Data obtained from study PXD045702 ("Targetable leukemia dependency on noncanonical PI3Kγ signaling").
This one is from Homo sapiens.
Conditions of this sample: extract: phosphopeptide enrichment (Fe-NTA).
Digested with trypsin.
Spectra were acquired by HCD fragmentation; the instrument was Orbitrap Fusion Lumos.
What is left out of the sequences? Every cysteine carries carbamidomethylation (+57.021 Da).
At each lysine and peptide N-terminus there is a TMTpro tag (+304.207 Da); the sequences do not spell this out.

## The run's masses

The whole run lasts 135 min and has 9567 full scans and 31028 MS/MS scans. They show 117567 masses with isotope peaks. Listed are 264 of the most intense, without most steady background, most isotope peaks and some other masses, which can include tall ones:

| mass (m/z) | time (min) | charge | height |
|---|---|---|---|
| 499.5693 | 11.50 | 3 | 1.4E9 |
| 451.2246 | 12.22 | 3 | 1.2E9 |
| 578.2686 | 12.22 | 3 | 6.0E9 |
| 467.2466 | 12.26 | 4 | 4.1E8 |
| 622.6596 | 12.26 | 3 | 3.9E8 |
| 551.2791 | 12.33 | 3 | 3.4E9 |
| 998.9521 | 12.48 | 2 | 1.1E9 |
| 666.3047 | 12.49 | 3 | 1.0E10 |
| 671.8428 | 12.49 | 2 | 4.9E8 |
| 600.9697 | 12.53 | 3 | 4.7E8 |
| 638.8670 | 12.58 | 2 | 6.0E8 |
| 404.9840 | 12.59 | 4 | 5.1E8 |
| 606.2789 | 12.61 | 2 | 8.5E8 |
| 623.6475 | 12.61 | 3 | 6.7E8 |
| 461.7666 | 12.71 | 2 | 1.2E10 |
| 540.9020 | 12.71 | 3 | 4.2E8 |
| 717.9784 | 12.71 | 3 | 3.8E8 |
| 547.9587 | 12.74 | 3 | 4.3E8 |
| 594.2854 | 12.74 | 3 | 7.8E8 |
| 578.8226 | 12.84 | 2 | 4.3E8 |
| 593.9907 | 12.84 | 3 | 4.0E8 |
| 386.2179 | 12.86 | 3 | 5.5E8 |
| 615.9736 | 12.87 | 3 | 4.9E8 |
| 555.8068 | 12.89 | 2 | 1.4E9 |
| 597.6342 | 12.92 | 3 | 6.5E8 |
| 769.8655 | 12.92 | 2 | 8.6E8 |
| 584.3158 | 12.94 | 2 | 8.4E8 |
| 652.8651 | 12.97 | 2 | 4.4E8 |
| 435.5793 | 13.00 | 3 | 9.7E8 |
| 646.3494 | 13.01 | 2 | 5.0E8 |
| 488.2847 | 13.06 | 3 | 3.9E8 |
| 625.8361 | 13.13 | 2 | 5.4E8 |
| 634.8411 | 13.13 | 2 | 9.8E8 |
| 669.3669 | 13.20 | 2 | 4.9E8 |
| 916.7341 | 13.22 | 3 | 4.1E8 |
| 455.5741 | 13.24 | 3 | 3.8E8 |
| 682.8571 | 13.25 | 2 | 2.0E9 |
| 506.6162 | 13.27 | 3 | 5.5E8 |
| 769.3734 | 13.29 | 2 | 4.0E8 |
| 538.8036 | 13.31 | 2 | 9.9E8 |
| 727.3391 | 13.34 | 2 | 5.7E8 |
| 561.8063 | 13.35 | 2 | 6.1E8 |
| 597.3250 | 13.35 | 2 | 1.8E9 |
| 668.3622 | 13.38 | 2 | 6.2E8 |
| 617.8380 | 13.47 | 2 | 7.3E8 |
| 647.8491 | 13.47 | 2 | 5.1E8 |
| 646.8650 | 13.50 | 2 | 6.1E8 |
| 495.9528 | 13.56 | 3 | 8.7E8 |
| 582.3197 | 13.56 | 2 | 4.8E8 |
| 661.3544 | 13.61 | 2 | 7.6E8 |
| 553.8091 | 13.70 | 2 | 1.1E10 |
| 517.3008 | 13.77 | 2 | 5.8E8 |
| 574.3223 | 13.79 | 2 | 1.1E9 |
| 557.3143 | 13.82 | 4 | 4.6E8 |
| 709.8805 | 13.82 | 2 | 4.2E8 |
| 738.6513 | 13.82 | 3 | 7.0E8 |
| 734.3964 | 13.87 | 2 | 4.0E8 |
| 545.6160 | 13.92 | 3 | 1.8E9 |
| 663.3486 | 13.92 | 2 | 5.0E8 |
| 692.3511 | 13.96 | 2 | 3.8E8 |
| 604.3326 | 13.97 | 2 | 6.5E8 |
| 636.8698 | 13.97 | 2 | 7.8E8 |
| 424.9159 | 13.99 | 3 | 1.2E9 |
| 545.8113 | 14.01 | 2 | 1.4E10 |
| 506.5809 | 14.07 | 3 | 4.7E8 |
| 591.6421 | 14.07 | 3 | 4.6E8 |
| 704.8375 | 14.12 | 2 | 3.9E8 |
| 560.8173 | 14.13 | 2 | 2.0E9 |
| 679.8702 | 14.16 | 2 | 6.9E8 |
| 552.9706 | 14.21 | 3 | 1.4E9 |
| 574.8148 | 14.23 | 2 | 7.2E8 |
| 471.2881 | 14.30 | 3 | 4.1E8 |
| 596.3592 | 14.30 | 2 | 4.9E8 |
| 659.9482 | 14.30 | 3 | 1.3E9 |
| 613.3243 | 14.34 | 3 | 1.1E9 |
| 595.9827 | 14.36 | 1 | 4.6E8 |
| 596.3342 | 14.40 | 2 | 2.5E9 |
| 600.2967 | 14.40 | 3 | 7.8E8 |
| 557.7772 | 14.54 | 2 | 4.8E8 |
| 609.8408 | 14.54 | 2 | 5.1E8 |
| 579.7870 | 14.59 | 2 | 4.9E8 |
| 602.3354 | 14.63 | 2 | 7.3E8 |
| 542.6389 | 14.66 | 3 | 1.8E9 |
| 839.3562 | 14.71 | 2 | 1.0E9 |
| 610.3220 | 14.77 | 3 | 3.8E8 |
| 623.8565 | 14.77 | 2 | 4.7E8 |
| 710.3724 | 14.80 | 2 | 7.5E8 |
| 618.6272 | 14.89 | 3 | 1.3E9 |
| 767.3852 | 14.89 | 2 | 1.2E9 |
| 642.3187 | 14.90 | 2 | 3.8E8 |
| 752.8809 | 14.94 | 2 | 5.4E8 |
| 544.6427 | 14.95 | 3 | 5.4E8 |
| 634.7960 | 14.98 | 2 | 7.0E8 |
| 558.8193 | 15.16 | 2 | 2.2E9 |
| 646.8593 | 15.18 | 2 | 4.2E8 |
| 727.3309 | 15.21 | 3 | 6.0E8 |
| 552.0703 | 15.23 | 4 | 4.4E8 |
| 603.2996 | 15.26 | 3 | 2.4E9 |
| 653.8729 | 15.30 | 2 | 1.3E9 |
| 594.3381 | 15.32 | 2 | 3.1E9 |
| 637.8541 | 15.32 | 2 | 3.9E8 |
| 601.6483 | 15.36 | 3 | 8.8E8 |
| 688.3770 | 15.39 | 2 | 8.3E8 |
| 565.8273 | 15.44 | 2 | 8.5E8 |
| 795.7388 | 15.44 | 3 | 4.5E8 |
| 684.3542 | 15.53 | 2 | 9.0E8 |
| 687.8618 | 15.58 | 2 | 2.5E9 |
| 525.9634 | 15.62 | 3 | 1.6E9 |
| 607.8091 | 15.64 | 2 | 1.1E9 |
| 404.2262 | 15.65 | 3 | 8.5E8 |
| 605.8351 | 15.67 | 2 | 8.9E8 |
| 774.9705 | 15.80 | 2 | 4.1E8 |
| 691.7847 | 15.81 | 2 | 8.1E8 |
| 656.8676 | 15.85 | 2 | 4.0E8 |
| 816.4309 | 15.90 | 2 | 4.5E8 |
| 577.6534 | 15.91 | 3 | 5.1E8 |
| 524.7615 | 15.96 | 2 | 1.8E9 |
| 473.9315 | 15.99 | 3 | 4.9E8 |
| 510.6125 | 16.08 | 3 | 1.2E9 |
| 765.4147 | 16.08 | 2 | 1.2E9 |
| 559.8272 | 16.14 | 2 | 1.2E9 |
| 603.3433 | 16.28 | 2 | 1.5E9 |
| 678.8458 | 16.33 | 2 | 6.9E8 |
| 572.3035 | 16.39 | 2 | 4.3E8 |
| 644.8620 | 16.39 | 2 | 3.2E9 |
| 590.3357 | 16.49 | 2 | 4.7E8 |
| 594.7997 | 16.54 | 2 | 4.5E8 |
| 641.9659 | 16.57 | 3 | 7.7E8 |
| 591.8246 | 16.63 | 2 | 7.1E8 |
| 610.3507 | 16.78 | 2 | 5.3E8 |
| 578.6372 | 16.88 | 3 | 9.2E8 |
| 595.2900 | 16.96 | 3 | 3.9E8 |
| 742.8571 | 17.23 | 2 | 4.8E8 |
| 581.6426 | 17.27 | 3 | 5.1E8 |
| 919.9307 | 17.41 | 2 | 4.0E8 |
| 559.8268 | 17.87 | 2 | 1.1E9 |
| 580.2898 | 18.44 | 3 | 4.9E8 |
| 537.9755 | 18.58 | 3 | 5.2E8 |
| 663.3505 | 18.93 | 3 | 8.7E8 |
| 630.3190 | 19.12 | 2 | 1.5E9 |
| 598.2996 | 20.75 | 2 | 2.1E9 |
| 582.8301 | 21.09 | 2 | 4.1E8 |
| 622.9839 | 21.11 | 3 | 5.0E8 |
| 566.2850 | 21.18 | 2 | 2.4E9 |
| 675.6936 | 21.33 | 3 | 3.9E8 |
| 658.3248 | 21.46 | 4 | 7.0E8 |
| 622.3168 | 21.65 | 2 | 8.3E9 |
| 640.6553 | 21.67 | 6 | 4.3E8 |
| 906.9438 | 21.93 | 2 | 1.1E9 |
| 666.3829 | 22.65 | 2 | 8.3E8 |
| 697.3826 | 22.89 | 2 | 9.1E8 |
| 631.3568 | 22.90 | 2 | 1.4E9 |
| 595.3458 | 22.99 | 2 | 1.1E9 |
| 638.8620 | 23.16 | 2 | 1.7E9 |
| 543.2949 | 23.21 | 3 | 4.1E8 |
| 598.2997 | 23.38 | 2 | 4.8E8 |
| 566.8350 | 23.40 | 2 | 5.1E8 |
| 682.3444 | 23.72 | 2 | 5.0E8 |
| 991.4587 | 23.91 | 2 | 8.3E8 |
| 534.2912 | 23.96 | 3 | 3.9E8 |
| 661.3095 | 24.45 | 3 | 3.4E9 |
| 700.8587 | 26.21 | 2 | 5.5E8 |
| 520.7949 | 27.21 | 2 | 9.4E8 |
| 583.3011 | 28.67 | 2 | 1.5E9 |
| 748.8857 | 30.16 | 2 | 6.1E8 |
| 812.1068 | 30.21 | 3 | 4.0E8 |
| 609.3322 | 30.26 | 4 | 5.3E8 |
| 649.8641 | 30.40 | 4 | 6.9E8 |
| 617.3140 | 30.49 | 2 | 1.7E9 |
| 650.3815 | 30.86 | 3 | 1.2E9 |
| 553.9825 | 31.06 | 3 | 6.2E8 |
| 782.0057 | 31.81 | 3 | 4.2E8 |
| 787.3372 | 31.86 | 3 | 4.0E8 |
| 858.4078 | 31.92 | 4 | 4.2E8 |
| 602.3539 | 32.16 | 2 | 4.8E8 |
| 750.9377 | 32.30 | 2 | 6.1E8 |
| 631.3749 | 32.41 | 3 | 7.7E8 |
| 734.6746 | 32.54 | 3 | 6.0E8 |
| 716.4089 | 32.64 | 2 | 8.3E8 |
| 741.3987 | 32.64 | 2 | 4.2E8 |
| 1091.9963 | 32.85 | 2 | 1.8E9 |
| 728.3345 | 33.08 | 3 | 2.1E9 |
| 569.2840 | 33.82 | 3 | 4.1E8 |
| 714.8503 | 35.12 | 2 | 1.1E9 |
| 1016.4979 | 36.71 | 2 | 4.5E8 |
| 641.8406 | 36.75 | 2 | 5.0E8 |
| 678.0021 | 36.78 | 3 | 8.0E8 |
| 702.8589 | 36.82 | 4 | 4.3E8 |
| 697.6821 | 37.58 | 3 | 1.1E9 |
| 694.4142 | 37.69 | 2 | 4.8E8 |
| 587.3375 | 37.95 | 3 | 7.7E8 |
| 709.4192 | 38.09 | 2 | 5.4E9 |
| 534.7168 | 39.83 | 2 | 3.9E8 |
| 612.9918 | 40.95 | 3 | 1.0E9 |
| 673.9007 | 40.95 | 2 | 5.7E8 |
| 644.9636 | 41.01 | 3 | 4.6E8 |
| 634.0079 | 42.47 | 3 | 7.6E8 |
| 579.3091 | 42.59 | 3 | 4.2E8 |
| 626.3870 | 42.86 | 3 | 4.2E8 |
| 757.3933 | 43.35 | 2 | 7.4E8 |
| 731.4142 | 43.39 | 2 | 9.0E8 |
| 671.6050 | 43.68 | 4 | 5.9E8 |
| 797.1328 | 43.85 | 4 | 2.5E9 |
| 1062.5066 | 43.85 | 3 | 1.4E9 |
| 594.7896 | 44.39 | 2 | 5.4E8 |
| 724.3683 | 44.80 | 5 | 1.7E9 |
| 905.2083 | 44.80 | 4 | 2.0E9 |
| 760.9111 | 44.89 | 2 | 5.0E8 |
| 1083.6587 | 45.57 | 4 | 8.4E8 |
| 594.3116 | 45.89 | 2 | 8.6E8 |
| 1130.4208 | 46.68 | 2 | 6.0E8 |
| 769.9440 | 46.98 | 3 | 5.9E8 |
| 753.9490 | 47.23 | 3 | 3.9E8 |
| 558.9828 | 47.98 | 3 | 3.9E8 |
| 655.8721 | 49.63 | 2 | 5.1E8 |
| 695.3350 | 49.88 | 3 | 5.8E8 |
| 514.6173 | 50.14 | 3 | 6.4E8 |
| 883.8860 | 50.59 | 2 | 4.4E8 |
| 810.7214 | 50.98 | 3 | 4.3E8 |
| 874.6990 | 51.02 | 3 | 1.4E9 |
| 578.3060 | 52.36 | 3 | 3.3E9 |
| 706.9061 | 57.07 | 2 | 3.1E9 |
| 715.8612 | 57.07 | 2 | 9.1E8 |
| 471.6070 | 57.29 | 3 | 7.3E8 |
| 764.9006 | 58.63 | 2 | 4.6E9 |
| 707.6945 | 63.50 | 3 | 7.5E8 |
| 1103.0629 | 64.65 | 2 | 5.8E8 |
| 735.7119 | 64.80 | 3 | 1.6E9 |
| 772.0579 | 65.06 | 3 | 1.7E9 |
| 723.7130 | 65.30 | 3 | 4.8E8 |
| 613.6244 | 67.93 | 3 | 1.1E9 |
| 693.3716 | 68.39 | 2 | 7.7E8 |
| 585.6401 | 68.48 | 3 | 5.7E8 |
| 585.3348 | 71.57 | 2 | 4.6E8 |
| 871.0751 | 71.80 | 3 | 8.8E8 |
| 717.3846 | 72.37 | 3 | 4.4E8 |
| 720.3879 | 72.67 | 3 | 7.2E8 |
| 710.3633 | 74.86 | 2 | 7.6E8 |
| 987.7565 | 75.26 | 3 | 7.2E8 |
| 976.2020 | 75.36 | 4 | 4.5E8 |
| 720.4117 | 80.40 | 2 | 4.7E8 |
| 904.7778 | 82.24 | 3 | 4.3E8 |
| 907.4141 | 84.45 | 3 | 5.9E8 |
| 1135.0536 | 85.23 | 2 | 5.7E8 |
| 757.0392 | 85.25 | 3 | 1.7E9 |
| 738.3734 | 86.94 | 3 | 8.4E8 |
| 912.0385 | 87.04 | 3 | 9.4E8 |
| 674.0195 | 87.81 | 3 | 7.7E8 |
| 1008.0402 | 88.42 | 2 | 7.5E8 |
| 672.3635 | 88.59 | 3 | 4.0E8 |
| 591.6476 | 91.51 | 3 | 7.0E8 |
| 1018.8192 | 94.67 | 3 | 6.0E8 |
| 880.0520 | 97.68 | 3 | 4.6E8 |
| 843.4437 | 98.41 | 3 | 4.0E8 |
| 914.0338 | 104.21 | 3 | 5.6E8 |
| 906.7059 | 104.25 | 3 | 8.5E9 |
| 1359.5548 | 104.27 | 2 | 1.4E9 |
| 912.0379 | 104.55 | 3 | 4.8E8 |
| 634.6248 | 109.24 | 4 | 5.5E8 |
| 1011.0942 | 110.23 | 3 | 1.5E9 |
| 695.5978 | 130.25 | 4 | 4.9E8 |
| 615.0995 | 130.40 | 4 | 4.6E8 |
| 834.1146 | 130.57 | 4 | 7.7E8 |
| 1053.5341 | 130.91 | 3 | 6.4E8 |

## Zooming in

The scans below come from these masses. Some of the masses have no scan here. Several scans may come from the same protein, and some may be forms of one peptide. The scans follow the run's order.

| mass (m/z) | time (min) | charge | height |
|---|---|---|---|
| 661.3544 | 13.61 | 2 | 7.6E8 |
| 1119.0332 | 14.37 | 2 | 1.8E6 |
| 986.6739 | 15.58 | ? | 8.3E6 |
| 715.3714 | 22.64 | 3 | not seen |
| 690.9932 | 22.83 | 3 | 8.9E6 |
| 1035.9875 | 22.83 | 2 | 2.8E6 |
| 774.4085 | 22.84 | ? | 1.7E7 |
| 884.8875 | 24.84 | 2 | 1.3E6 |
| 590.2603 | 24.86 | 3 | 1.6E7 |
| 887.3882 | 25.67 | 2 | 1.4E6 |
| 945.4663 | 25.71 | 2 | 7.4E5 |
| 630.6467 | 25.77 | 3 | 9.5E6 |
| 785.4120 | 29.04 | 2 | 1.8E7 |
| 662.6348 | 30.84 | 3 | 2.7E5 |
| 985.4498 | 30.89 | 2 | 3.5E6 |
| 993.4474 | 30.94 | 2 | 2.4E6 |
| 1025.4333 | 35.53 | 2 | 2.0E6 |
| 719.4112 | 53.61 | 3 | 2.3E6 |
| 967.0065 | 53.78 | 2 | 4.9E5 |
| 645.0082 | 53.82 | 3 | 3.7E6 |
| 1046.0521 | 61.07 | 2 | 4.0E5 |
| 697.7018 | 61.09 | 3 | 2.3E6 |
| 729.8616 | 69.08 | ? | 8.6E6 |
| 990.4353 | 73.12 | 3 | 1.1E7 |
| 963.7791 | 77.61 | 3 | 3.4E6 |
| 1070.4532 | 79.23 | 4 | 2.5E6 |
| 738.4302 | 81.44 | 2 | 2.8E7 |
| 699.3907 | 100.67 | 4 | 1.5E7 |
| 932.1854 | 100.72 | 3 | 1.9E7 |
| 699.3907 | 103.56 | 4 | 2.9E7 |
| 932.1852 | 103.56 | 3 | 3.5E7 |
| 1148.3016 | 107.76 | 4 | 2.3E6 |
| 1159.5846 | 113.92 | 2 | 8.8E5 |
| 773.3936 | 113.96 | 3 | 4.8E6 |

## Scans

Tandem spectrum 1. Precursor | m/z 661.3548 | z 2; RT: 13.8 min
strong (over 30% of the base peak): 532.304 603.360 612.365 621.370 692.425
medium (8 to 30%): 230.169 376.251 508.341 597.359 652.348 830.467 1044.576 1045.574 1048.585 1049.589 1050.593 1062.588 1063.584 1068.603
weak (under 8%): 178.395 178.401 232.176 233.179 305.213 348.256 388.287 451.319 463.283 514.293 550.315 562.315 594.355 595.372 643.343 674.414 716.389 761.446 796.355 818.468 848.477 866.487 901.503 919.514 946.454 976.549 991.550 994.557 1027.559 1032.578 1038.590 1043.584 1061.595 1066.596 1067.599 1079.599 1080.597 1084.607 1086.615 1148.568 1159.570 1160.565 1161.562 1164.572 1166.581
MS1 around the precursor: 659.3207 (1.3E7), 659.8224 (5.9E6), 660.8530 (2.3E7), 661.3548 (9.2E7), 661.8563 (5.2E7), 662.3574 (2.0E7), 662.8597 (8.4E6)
Best match: ASS[Phospho]PSGK (very strong, 99%)
Labelled peaks:
305.213  intact tag
348.256  a1
376.251  b1
451.319  y1
463.283  b2
508.341  y2
532.304  b3-H3PO4
595.372  y3
612.365  precursor-H3PO4^2
652.348  precursor-H2O^2
674.414  y4-H2O
692.425  y4
716.389  b5-H3PO4
761.446  y5-H3PO4
796.355  b5-H2O
848.477  y6-H3PO4
946.454  y6

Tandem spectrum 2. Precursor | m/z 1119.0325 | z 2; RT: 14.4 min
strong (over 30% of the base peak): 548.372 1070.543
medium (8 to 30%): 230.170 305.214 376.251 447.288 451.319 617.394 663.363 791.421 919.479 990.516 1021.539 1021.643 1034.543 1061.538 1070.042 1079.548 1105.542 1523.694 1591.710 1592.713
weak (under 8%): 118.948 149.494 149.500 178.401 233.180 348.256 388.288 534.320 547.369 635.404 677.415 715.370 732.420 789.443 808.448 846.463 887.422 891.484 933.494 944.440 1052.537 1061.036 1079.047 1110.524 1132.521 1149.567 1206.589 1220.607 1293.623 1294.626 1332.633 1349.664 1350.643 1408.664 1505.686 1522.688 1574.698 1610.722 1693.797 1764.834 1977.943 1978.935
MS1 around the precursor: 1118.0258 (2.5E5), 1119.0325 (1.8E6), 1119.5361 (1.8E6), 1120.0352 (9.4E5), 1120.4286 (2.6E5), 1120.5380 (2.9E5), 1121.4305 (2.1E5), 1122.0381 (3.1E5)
Best match: AASEQQADTSGGDS[Phospho]PK (very strong, 99%)
Labelled peaks:
305.214  intact tag
348.256  a1
376.251  b1
447.288  b2
451.319  y1
534.320  b3
548.372  y2
617.394  y3-H3PO4
663.363  b4
715.370  y3
732.420  y4-H3PO4
789.443  y5-H3PO4
791.421  b5
846.463  y6-H3PO4
887.422  y5
891.484  a6
919.479  b6
933.494  y7-H3PO4
944.440  y6
990.516  b7
1034.543  y8-H3PO4
1070.042  precursor-H3PO4^2
1105.542  b8
1110.524  precursor-NH3^2
1132.521  y8
1149.567  y9-H3PO4
1206.589  b9
1220.607  y10-H3PO4
1293.623  b10
1294.626  b10 13C
1332.633  b11-H2O
1350.643  b11
1522.688  b13
1523.694  b13 13C
1574.698  y12
1591.710  b14-H3PO4
1592.713  b14-H3PO4 13C

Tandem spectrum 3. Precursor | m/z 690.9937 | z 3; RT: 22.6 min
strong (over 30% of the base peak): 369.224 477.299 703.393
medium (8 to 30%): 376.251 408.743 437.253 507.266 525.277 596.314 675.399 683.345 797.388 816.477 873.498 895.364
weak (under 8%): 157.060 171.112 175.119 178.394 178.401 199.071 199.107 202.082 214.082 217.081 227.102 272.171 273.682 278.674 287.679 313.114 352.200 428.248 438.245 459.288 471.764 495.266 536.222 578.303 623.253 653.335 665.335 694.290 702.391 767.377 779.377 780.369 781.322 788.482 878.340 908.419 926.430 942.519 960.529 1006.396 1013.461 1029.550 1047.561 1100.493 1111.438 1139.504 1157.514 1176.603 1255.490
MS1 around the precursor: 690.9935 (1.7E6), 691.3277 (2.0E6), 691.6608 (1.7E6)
Best match: ATPELGSSENSASS[Phospho]PPR (very strong, 99%)
Labelled peaks:
171.112  int LG
175.119  y1
199.071  int SE-H2O
199.107  int TP
202.082  int NS
217.081  int SE
227.102  int PE
272.171  y2
352.200  y3-NH3
369.224  y3
376.251  b1
438.245  y4-H3PO4
459.288  b2-H2O
477.299  b2
525.277  y5-H3PO4
536.222  y4
596.314  y6-H3PO4
623.253  y5
675.399  a4
683.345  y7-H3PO4
694.290  y6
703.393  b4
781.322  y7
788.482  a5
797.388  y8-H3PO4
816.477  b5
873.498  b6
878.340  y8-NH3
895.364  y8
926.430  y9-H3PO4
942.519  b7-H2O
960.529  b7
1006.396  y9-H2O
1013.461  y10-H3PO4
1029.550  b8-H2O
1047.561  b8
1100.493  y11-H3PO4
1111.438  y10
1157.514  y12-H3PO4
1176.603  b9
1255.490  y12

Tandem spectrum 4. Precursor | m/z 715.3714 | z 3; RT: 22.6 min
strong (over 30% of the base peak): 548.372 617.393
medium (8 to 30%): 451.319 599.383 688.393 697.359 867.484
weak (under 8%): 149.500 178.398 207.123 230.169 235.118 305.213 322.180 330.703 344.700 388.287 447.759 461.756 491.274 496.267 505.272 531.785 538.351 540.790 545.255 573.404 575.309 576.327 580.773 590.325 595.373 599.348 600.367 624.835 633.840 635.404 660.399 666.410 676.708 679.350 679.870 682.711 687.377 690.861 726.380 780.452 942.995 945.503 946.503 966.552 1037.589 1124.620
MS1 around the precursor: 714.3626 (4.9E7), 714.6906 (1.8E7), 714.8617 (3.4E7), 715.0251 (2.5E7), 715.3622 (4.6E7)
Best match: S[Phospho]NSLPHSAVSNAGSK (weak, 60%); SNS[Phospho]LPHSAVSNAGSK (weak, 40%)
Labelled peaks (best match):
305.213  intact tag
451.319  y1
461.756  b6-H3PO4^2
491.274  y12^3
505.272  b7-H3PO4^2
538.351  y2
540.790  b8-H3PO4^2
545.255  b7-H2O^2
575.309  b3-H3PO4
580.773  b8-H2O^2
590.325  b9-H3PO4^2
595.373  y3
633.840  b10-H3PO4^2
666.410  y4
679.870  y11^2
682.711  precursor-H3PO4^3
688.393  b4-H3PO4
690.861  b11-H3PO4^2
726.380  b12-H3PO4^2
780.452  y5
867.484  y6
966.552  y7
1037.589  y8
1124.620  y9

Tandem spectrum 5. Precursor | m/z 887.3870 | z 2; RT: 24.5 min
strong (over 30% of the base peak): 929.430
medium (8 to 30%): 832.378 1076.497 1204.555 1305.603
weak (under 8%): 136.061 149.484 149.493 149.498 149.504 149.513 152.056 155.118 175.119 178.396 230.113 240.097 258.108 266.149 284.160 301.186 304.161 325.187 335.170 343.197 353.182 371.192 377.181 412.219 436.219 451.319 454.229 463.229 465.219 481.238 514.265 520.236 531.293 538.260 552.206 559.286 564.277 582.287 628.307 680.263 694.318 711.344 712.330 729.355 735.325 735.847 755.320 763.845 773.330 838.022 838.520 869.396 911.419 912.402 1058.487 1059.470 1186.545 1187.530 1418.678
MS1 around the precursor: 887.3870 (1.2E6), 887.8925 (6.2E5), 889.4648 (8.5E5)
Best match: no reliable match

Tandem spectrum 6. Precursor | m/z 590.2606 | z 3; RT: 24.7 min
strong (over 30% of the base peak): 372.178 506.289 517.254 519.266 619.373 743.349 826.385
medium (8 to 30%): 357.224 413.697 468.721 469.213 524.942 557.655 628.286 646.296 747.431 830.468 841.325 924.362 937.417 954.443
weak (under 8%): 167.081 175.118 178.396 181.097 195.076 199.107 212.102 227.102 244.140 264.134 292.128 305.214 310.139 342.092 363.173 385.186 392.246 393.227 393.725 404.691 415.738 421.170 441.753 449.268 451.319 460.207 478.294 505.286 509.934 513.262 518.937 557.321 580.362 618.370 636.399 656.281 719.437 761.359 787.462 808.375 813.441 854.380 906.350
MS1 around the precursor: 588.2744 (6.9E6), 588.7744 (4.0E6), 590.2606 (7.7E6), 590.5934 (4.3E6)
Best match: SGGLQT[Phospho]PECLS[Phospho]R (very strong, 99%)
Labelled peaks:
175.118  y1
199.107  int PE-CO
227.102  int PE
244.140  y2-H3PO4
305.214  intact tag
357.224  y3-H3PO4
372.178  y6-H3PO4^2
392.246  b1
421.170  y6^2
449.268  b2
478.294  a3
506.289  b3
517.254  y4-H3PO4
619.373  b4
646.296  y5-H3PO4
719.437  a5
743.349  y6-H3PO4
747.431  b5
830.468  b6-H3PO4
841.325  y6
924.362  y7-H3PO4

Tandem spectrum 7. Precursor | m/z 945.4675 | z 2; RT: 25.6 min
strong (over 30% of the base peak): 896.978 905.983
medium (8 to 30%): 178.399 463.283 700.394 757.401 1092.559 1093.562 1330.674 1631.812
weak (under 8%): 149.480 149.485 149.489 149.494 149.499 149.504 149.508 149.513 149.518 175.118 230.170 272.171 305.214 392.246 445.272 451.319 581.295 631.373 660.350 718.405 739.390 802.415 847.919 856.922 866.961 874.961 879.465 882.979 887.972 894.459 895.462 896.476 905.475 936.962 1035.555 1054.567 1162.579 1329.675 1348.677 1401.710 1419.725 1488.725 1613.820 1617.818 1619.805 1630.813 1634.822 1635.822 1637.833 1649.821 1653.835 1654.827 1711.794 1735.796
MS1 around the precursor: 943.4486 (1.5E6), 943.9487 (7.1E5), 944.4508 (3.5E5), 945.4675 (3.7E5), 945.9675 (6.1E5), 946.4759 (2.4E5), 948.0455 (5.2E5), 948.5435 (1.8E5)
Best match: SAPAS[Phospho]PTHPGLMSPR (strong, 95%)
Labelled peaks:
175.118  y1
272.171  y2
305.214  intact tag
392.246  b1
445.272  b2-H2O
463.283  b2
581.295  y11-H3PO4^2
631.373  b4
660.350  y6
700.394  b5-H3PO4
739.390  y7-H2O
757.401  y7
894.459  y8
896.476  precursor-H3PO4^2
1035.555  b8-H3PO4
1092.559  y10
1329.675  y13-H3PO4

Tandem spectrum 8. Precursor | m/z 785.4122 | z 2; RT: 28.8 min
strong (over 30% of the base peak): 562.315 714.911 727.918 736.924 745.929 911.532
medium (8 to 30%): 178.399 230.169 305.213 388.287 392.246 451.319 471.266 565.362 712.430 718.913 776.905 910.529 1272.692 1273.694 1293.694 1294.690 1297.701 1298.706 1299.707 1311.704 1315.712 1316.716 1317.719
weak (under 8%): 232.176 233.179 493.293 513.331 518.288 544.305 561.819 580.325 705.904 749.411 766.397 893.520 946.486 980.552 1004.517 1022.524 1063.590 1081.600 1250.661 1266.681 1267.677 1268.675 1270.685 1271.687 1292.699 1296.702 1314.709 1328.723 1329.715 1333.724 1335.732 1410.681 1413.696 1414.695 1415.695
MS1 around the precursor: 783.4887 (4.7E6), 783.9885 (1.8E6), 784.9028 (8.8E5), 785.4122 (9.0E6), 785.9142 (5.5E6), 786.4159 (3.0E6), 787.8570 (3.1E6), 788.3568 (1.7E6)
Best match: STS[Phospho]PTFNK (very strong, 98%)
Labelled peaks:
305.213  intact tag
392.246  b1
451.319  y1
493.293  b2
562.315  b3-H3PO4
565.362  y2
712.430  y3
910.529  y5

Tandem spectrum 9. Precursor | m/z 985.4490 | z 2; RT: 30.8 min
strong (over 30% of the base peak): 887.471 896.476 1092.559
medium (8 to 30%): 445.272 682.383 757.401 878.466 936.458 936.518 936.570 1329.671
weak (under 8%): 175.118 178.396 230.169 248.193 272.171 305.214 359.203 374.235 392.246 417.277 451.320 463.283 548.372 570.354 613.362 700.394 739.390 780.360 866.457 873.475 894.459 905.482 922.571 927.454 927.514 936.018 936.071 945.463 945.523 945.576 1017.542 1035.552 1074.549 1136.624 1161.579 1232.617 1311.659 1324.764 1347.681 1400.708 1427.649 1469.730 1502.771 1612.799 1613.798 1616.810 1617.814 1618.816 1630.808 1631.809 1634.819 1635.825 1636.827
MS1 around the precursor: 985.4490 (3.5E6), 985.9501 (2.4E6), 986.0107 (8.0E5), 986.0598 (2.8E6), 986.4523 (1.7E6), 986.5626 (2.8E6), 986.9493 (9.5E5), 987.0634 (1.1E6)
Compared with scan 7, the neutral mass is about 79.96 Da heavier. The peaks in common include that scan's y1, y2, y7, y8 and y10.
Best match: S[Phospho]APAS[Phospho]PTHPGLMSPR (strong, 95%)
Labelled peaks:
175.118  y1
272.171  y2
305.214  intact tag
359.203  y3
445.272  b2-H3PO4
613.362  b4-H3PO4
739.390  y7-H2O
757.401  y7
780.360  b5-H3PO4
894.459  y8
936.458  precursor-H3PO4^2
1074.549  y10-H2O
1092.559  y10
1161.579  y11-H3PO4
1232.617  y12-H3PO4
1329.671  y13-H3PO4
1400.708  y14-H3PO4
1427.649  y13

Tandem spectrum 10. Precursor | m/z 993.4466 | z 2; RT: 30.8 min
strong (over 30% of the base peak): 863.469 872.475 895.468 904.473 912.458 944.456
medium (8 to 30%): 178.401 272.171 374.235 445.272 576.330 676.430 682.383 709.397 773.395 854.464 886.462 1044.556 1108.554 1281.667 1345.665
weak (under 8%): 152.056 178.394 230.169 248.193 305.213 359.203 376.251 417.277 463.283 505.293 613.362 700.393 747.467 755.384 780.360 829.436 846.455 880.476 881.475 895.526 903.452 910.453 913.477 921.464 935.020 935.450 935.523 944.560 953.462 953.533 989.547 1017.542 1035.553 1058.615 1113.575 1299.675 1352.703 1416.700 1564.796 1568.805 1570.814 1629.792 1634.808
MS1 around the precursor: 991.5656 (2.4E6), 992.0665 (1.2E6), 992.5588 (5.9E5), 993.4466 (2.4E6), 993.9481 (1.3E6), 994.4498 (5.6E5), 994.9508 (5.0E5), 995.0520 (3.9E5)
Against scan 9, the neutral mass is about 16.00 Da heavier. The peaks in common include that scan's y2 and y3. Shifted by that mass: that scan's y7 to 773.395, y8 to 910.453, y10 to 1108.554.
Best match: S[Phospho]APAS[Phospho]PTHPGLM[Oxidation]SPR (strong, 95%)
Labelled peaks:
272.171  y2
305.213  intact tag
359.203  y3
445.272  b2-H3PO4
613.362  b4-H3PO4
709.397  y7-CH4SO
755.384  y7-H2O
773.395  y7
780.360  b5-H3PO4
846.455  y8-CH4SO
910.453  y8
944.456  precursor-H3PO4^2
1044.556  y10-CH4SO
1108.554  y10
1345.665  y13-H3PO4
1416.700  y14-H3PO4

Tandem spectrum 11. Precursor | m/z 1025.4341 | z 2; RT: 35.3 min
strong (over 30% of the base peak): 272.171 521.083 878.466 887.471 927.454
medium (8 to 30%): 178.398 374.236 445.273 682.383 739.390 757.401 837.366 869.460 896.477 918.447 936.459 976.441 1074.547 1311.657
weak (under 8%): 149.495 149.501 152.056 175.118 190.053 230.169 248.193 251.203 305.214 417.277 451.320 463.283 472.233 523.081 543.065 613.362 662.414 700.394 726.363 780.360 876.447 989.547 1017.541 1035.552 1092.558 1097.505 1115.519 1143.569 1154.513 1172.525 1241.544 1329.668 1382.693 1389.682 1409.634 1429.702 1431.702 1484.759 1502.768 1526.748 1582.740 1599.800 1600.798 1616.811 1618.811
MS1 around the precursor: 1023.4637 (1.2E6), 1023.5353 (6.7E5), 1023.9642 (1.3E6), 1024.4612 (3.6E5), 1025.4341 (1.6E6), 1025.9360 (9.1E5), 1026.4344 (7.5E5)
Compared with scan 9, the neutral mass is about 79.97 Da heavier. Shared peaks include scan 9's y1 and y2. Moved by the same mass: that scan's y7 to 837.366, y10 to 1172.525.
Best match: S[Phospho]APAS[Phospho]PTHPGLMS[Phospho]PR (very strong, 99%)
Labelled peaks:
175.118  y1
272.171  y2
305.214  intact tag
445.273  b2-H3PO4
472.233  y4-H3PO4
613.362  b4-H3PO4
739.390  y7-H3PO4
780.360  b5-H3PO4
837.366  y7
876.447  y8-H3PO4
976.441  precursor-H3PO4^2
1074.547  y10-H3PO4
1115.519  b8-H3PO4
1154.513  y10-H2O
1172.525  y10
1241.544  y11-H3PO4
1382.693  b11-H3PO4
1409.634  y13-H3PO4

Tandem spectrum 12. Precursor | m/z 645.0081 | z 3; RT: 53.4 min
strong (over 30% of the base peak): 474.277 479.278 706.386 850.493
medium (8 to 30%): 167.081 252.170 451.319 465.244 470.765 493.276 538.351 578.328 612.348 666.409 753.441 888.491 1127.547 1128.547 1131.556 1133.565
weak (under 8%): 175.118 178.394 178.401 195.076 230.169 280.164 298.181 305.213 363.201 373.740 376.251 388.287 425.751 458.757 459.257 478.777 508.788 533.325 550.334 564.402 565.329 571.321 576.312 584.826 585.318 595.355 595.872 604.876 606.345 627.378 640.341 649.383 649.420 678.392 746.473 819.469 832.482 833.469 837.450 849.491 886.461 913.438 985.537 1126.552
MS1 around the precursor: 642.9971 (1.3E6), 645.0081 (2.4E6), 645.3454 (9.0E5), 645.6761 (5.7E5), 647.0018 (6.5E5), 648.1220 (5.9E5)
Best match: CLQLS[Phospho]PPSQSK (very strong, 99%)
Labelled peaks:
305.213  intact tag
425.751  y5^2
451.319  y1
465.244  b1
474.277  y6^2
508.788  y7-H3PO4^2
538.351  y2
550.334  a2
565.329  y8-H3PO4^2
578.328  b2
612.348  precursor-H3PO4^3
649.383  y3-NH3
666.409  y3
678.392  a3
706.386  b3
753.441  y4
819.469  b4
832.482  y5-H2O
833.469  y5-NH3
850.493  y5
888.491  b5-H3PO4
985.537  b6-H3PO4

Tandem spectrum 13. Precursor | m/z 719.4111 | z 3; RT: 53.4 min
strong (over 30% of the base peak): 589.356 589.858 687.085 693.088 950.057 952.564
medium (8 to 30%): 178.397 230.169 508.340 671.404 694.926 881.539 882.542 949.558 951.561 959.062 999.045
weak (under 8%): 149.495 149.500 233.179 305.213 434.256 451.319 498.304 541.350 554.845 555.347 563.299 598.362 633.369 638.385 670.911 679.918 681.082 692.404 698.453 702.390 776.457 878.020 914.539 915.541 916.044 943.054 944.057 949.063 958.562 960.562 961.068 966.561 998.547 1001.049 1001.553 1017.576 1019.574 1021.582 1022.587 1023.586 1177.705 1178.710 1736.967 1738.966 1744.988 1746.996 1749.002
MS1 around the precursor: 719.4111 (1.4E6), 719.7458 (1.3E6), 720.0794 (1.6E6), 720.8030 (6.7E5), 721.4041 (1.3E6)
Best match: EEKIS[Phospho]PIYGK (very strong, 99%)
Labelled peaks:
305.213  intact tag
434.256  b1
451.319  y1
498.304  b3^2
508.340  y2
554.845  b4^2
555.347  b4^2 13C
563.299  b2
589.356  b5-H3PO4^2
671.404  y3
881.539  y5
882.542  y5 13C
1177.705  b5-H3PO4
1178.710  b5-H3PO4 13C

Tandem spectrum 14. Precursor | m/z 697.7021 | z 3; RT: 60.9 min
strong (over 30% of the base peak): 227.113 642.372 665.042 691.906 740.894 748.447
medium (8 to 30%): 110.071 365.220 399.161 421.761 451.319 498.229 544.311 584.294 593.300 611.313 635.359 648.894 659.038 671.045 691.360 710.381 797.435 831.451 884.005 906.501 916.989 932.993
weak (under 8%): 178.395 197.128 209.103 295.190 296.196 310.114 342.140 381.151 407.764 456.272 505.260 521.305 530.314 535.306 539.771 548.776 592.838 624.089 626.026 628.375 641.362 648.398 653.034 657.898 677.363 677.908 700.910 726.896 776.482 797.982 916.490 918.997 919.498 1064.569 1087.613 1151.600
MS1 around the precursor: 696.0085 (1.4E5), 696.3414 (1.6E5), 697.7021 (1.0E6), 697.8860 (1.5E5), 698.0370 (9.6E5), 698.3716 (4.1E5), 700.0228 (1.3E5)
Best match: QRAS[Phospho]LSSAPVVLVGDHA (very strong, 99%)
Labelled peaks:
110.071  immonium H
197.128  int PV
209.103  y2-H2O
227.113  y2
295.190  b2^2
296.196  int PVV
310.114  int GDH
342.140  y3
365.220  b4-H3PO4^2
381.151  y4-H2O
399.161  y4
421.761  b5-H3PO4^2
498.229  y5
505.260  b6-H2O^2
544.311  b8-H3PO4^2
548.776  b7-H2O^2
584.294  b8-H2O^2
592.838  b9-H3PO4^2
593.300  b8^2
611.313  y6
642.372  b10-H3PO4^2
665.042  precursor-H3PO4^3
691.360  b10^2
691.906  b11-H3PO4^2
710.381  y7
740.894  b11^2
748.447  b12-H3PO4^2
797.435  b12^2
797.982  b13-H3PO4^2
884.005  b15-H3PO4^2
906.501  y9
932.993  b15^2
1064.569  y11
1087.613  b8-H3PO4
1151.600  y12

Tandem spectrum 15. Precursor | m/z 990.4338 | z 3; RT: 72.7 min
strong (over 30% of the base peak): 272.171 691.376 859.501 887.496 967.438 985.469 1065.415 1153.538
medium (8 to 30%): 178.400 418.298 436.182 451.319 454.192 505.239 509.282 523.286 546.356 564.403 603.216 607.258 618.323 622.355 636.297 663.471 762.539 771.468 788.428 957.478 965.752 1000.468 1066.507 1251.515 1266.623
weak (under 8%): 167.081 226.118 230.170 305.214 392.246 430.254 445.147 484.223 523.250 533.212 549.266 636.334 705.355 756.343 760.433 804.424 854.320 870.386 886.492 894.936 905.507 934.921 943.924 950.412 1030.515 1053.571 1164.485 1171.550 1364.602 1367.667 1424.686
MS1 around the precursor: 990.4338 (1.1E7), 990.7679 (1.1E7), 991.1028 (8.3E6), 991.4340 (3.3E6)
Best match: SMVS[Phospho]PVPS[Phospho]PTGTISVPNSCPAS[Phospho]PR (very strong, 98%)
Labelled peaks:
272.171  y2
305.214  intact tag
392.246  b1
484.223  y9-H3PO4^2
509.282  y5-H3PO4
523.286  b2
533.212  y9^2
607.258  y5
622.355  b3
691.376  b4-H3PO4
756.343  y7-H3PO4
788.428  b5-H3PO4
854.320  y7
870.386  y8-H3PO4
887.496  b6-H3PO4
943.924  y18-H3PO4^2
957.478  a6
967.438  y9-H3PO4
985.469  b6
1065.415  y9
1066.507  y10-H3PO4
1153.538  y11-H3PO4
1164.485  y10
1251.515  y11
1266.623  y12-H3PO4
1364.602  y12
1367.667  y13-H3PO4
1424.686  y14-H3PO4

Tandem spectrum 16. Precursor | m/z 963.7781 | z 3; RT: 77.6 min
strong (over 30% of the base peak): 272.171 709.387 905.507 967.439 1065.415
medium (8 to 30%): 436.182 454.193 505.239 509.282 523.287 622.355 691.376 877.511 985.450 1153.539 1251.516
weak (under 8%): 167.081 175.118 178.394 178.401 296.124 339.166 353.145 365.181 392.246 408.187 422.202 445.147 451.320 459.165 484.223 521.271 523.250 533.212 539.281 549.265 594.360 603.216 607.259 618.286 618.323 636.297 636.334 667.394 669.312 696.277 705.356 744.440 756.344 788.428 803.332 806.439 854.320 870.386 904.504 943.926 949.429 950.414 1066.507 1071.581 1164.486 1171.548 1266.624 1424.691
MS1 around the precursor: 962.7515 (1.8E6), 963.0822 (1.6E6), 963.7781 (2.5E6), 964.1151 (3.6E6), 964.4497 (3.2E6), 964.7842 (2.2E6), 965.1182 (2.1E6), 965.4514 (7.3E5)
Compared with scan 15, this peptide measures about 79.97 Da lighter. Shared peaks include scan 15's b3, y2, y5, y7, y9, y9^2, y10 and y11. Shifted by that mass: that scan's b6 to 905.507.
Best match: SMVSPVPS[Phospho]PTGTISVPNSCPAS[Phospho]PR (weak, 50%); SMVSPVPSPT[Phospho]GTISVPNSCPAS[Phospho]PR (very weak, 30%); SMVSPVPSPTGT[Phospho]ISVPNSCPAS[Phospho]PR (very weak, 15%)
Labelled peaks (best match):
175.118  y1
272.171  y2
392.246  b1
459.165  int PNSC
484.223  y9-H3PO4^2
509.282  y5-H3PO4
523.287  b2
533.212  y9^2
594.360  a3
607.259  y5
622.355  b3
669.312  y6-H3PO4
691.376  b4-H2O
709.387  b4
756.344  y7-H3PO4
788.428  b5-H2O
806.439  b5
854.320  y7
870.386  y8-H3PO4
877.511  a6
905.507  b6
943.926  y18-H3PO4^2
967.439  y9-H3PO4
1065.415  y9
1066.507  y10-H3PO4
1071.581  b8-H3PO4
1153.539  y11-H3PO4
1164.486  y10
1251.516  y11
1424.691  b11

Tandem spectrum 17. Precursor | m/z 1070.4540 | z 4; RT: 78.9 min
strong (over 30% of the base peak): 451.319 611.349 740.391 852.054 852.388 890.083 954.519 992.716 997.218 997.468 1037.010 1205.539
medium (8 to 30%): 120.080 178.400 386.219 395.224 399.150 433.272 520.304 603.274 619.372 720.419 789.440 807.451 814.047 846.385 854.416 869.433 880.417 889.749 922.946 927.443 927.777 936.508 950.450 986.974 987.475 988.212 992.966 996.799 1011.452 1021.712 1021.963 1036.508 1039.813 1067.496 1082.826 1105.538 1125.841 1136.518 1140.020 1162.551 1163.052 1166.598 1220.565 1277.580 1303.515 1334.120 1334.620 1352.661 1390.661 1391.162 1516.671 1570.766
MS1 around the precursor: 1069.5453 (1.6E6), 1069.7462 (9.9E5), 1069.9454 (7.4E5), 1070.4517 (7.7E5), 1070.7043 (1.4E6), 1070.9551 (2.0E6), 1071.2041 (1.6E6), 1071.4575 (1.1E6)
Best match: no peptide assigned

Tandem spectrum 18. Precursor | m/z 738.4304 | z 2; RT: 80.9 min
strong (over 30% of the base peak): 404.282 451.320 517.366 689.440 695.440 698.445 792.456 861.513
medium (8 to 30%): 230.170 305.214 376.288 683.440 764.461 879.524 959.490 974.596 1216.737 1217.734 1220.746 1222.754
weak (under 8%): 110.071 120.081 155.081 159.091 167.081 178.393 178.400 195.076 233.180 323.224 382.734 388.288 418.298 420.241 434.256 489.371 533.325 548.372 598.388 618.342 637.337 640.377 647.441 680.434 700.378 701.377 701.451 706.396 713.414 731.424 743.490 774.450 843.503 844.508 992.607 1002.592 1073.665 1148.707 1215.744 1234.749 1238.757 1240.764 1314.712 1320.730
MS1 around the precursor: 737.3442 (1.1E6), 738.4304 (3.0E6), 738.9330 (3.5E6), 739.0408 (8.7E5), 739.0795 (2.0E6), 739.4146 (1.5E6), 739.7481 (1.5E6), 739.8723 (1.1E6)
Best match: VIPS[Phospho]PFK (very strong, 99%)
Labelled peaks:
120.081  immonium F
305.214  intact tag
376.288  a1
382.734  y4-H3PO4^2
404.282  b1
451.320  y1
489.371  a2
517.366  b2
598.388  y2
683.440  b4-H3PO4
689.440  precursor-H3PO4^2
695.440  y3
764.461  y4-H3PO4
861.513  y5-H3PO4
959.490  y5
974.596  y6-H3PO4

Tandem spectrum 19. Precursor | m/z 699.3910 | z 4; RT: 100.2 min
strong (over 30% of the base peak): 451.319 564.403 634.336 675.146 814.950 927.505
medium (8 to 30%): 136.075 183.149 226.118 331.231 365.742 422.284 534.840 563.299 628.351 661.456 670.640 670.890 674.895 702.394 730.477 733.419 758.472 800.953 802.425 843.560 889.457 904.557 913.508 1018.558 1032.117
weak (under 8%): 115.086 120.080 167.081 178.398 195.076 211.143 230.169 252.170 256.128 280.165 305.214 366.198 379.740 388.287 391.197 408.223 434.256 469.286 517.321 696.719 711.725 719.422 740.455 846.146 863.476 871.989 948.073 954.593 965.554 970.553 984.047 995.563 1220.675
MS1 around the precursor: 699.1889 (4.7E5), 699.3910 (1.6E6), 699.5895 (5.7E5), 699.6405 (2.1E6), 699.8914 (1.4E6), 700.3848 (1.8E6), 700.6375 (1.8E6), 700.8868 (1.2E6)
Best match: EEAPASPLRPLYPQIS[Phospho]PLK (very strong, 99%)
Labelled peaks:
136.075  immonium Y
183.149  int PL-CO
211.143  int PL
226.118  int PQ
256.128  int PAS
305.214  intact tag
331.231  y3^2
365.742  y4-H3PO4^2
422.284  y5-H3PO4^2
434.256  b1
451.319  y1
534.840  y7-H3PO4^2
563.299  b2
564.403  y2
628.351  b9^2
634.336  b3
661.456  y3
674.895  precursor-H3PO4^4
675.146  precursor-H3PO4^4 13C
730.477  y4-H3PO4
733.419  b11^2
802.425  b5
814.950  b12^2
843.560  y5-H3PO4
863.476  b13^2
889.457  b6
904.557  y13-H3PO4^2
927.505  b14^2
948.073  y14-H3PO4^2
984.047  b15^2
1018.558  b16-H3PO4^2
1032.117  y16-H3PO4^2

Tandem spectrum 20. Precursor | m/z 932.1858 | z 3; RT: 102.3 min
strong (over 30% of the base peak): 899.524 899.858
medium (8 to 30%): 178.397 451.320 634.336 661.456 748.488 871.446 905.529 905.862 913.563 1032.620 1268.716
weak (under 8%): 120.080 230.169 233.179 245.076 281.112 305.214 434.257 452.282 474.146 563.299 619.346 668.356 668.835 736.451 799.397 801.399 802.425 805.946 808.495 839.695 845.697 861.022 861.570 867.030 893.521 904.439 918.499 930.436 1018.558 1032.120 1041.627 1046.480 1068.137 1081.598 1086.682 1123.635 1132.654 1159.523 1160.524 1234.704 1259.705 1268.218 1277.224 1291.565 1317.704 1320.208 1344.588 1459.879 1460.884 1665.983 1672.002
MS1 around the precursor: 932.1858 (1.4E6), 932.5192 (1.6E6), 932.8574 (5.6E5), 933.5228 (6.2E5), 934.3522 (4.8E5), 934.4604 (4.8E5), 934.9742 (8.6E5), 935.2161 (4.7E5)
The same neutral mass as scan 19, at another charge, but 2 min later. A modification may sit on another residue here, which would move the fragments between the two sites. The peaks in common include that scan's b1, b2, b3, b5, y1 and y3.
Best match: EEAPAS[Phospho]PLRPLYPQISPLK (very strong, 99%)
Labelled peaks:
305.214  intact tag
434.257  b1
451.320  y1
563.299  b2
619.346  b9-H3PO4^2
634.336  b3
661.456  y3
748.488  y4
802.425  b5
805.946  b12-H3PO4^2
808.495  y11^2
861.570  y5
871.446  b6-H3PO4
899.524  precursor-H3PO4^3
899.858  precursor-H3PO4^3 13C
913.563  y13^2
918.499  b14-H3PO4^2
1018.558  b16-H3PO4^2
1032.120  y16-H3PO4^2
1032.620  y16-H3PO4^2 13C
1086.682  y7
1123.635  b18-H3PO4^2
1459.879  y10
1460.884  y10 13C

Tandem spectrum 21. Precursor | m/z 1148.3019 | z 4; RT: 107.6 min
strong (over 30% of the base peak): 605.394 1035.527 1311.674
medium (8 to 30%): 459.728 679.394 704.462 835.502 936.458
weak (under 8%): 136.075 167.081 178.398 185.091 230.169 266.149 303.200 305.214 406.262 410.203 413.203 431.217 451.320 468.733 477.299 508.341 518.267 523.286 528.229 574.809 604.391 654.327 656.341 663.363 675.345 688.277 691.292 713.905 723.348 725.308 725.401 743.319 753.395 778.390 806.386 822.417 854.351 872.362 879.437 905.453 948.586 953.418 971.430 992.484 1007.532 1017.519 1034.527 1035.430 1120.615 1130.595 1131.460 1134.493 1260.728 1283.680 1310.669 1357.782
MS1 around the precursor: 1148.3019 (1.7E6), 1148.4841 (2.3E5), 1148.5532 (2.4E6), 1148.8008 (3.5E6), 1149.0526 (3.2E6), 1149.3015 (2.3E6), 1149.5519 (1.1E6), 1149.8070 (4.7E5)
Best match: TAGEDTGVIYPSVEDSQEVCTTSFSTS[Phospho]PPSQLMVPGK (moderate, 65%); something unlisted (very weak, 35%)
Labelled peaks:
136.075  immonium Y
167.081  int PS-H2O
185.091  int PS
303.200  y3^2
305.214  intact tag
406.262  b1
410.203  int PPSQ
413.203  int PSVE
451.320  y1
477.299  b2
508.341  y2
523.286  int PPSQL
528.229  int PSVED
605.394  y3
654.327  int PPSQLM
656.341  int PSQLMV
663.363  b4
679.394  y10^2
704.462  y4
713.905  y11-H3PO4^2
778.390  b5
835.502  y5
879.437  b6
936.458  b7
948.586  y6
1007.532  a8
1017.519  b8-H2O
1035.527  b8
1130.595  b9-H2O
1260.728  y9
1283.680  a10
1311.674  b10
1357.782  y10

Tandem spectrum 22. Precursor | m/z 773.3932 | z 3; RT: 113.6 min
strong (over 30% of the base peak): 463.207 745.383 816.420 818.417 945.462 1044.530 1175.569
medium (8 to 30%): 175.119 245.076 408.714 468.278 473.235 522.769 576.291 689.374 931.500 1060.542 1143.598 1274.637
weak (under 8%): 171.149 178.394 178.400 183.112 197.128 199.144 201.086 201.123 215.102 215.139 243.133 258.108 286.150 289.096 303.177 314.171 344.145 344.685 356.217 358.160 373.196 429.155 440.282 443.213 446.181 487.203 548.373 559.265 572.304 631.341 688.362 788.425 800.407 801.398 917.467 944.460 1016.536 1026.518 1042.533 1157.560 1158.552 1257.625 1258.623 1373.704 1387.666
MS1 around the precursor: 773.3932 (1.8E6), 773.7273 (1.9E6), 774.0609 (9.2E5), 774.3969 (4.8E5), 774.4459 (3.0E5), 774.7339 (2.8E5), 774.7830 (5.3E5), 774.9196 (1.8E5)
Best match: YYGGAEVVDEIELLCQR (very strong, 99%)
Labelled peaks:
171.149  int VV-CO
175.119  y1
199.144  int VV
201.086  int AE
215.102  int VD
215.139  int EI-CO
243.133  int EI
245.076  int DE
258.108  int GAE
286.150  y2-NH3
289.096  int CQ
303.177  y2
314.171  int VVD
344.145  int VDE
356.217  int IEL
358.160  int DEI
440.282  a1
443.213  int EVVD
446.181  y3-NH3
463.207  y3
468.278  b1
487.203  int DEIE
559.265  y4-NH3
576.291  y4
631.341  b2
688.362  b3
689.374  y5
745.383  b4
788.425  a5
800.407  y6-H2O
801.398  y6-NH3
816.420  b5
818.417  y6
917.467  a6
931.500  y7
945.462  b6
1016.536  a7
1026.518  b7-H2O
1042.533  y8-H2O
1044.530  b7
1060.542  y8
1143.598  b8
1157.560  y9-H2O
1158.552  y9-NH3
1175.569  y9
1258.623  b9
1274.637  y10
1373.704  y11
1387.666  b10

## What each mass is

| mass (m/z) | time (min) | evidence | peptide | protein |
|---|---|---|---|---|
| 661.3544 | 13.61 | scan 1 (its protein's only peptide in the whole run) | ASS[Phospho]PSGK | TARS1 (rests on one peptide) |
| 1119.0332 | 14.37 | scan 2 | AASEQQADTSGGDS[Phospho]PK | FOXK1 |
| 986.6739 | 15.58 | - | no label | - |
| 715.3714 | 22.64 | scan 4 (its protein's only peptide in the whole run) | S[Phospho]NSLPHSAVSNAGSK (site uncertain) | WDR20 (rests on one peptide) |
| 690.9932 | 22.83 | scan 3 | ATPELGSSENSASS[Phospho]PPR | BRIP1 |
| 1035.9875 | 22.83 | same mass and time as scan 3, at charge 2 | ATPELGSSENSASS[Phospho]PPR | BRIP1 |
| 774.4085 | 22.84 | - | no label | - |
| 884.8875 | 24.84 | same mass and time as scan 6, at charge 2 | SGGLQT[Phospho]PECLS[Phospho]R | FOXK1 |
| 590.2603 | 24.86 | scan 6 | SGGLQT[Phospho]PECLS[Phospho]R | FOXK1 |
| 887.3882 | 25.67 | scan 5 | no label | - |
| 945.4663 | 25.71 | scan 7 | SAPAS[Phospho]PTHPGLMSPR | FOXK1 |
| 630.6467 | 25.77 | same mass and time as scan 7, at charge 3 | SAPAS[Phospho]PTHPGLMSPR | FOXK1 |
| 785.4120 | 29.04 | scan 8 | STS[Phospho]PTFNK | BRIP1 |
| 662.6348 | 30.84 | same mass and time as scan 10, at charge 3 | S[Phospho]APAS[Phospho]PTHPGLM[Oxidation]SPR | FOXK1 |
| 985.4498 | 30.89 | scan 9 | S[Phospho]APAS[Phospho]PTHPGLMSPR | FOXK1 |
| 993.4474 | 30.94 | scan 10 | S[Phospho]APAS[Phospho]PTHPGLM[Oxidation]SPR | FOXK1 |
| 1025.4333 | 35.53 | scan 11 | S[Phospho]APAS[Phospho]PTHPGLMS[Phospho]PR | FOXK1 |
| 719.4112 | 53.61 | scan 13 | EEKIS[Phospho]PIYGK | BRIP1 |
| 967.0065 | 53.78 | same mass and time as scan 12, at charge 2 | CLQLS[Phospho]PPSQSK | MKNK2 |
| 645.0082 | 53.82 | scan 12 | CLQLS[Phospho]PPSQSK | MKNK2 |
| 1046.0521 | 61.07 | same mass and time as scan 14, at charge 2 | QRAS[Phospho]LSSAPVVLVGDHA | MKNK2 |
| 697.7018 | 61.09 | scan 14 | QRAS[Phospho]LSSAPVVLVGDHA | MKNK2 |
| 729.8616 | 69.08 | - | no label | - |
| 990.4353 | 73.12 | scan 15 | SMVS[Phospho]PVPS[Phospho]PTGTISVPNSCPAS[Phospho]PR | FOXK1 |
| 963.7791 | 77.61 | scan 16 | SMVSPVPS[Phospho]PTGTISVPNSCPAS[Phospho]PR (site uncertain) | FOXK1 |
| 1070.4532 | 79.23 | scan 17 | no label | - |
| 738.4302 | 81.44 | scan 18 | VIPS[Phospho]PFK | SHMT2 |
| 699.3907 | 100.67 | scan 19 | EEAPASPLRPLYPQIS[Phospho]PLK | FOXK1 |
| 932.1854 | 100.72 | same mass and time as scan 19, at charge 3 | EEAPASPLRPLYPQIS[Phospho]PLK | FOXK1 |
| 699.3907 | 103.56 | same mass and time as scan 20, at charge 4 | EEAPAS[Phospho]PLRPLYPQISPLK | FOXK1 |
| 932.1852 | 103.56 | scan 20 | EEAPAS[Phospho]PLRPLYPQISPLK | FOXK1 |
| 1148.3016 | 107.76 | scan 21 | TAGEDTGVIYPSVEDSQEVCTTSFSTS[Phospho]PPSQLMVPGK (uncertain) | ATG13 (or a close relative), if the peptide is right |
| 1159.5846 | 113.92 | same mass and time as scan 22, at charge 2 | YYGGAEVVDEIELLCQR | SHMT2 |
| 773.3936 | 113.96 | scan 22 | YYGGAEVVDEIELLCQR | SHMT2 |

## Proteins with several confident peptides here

- Scans 2, 6, 7, 9, 10, 11, 15, 16, 19 and 20: 5 peptides of Forkhead box protein K1 (FOXK1, P85037). These scans cover residues 208-226, 236-259, 286-301 and 416-442 of its 733 residues.
- Scans 3, 8 and 13: 3 peptides of Fanconi anemia group J protein (BRIP1, Q9BX63). These scans cover residues 501-510, 988-995 and 1019-1035 of its 1249 residues.
- Scans 12 and 14: 2 peptides of MAP kinase-interacting serine/threonine-protein kinase 2 (MKNK2, Q9HBH9). These scans cover residues 433-443 and 449-465 of its 465 residues.
- Scans 18 and 22: 2 peptides of Serine hydroxymethyltransferase, mitochondrial (SHMT2, P34897). These scans cover residues 105-121 and 263-269 of its 504 residues.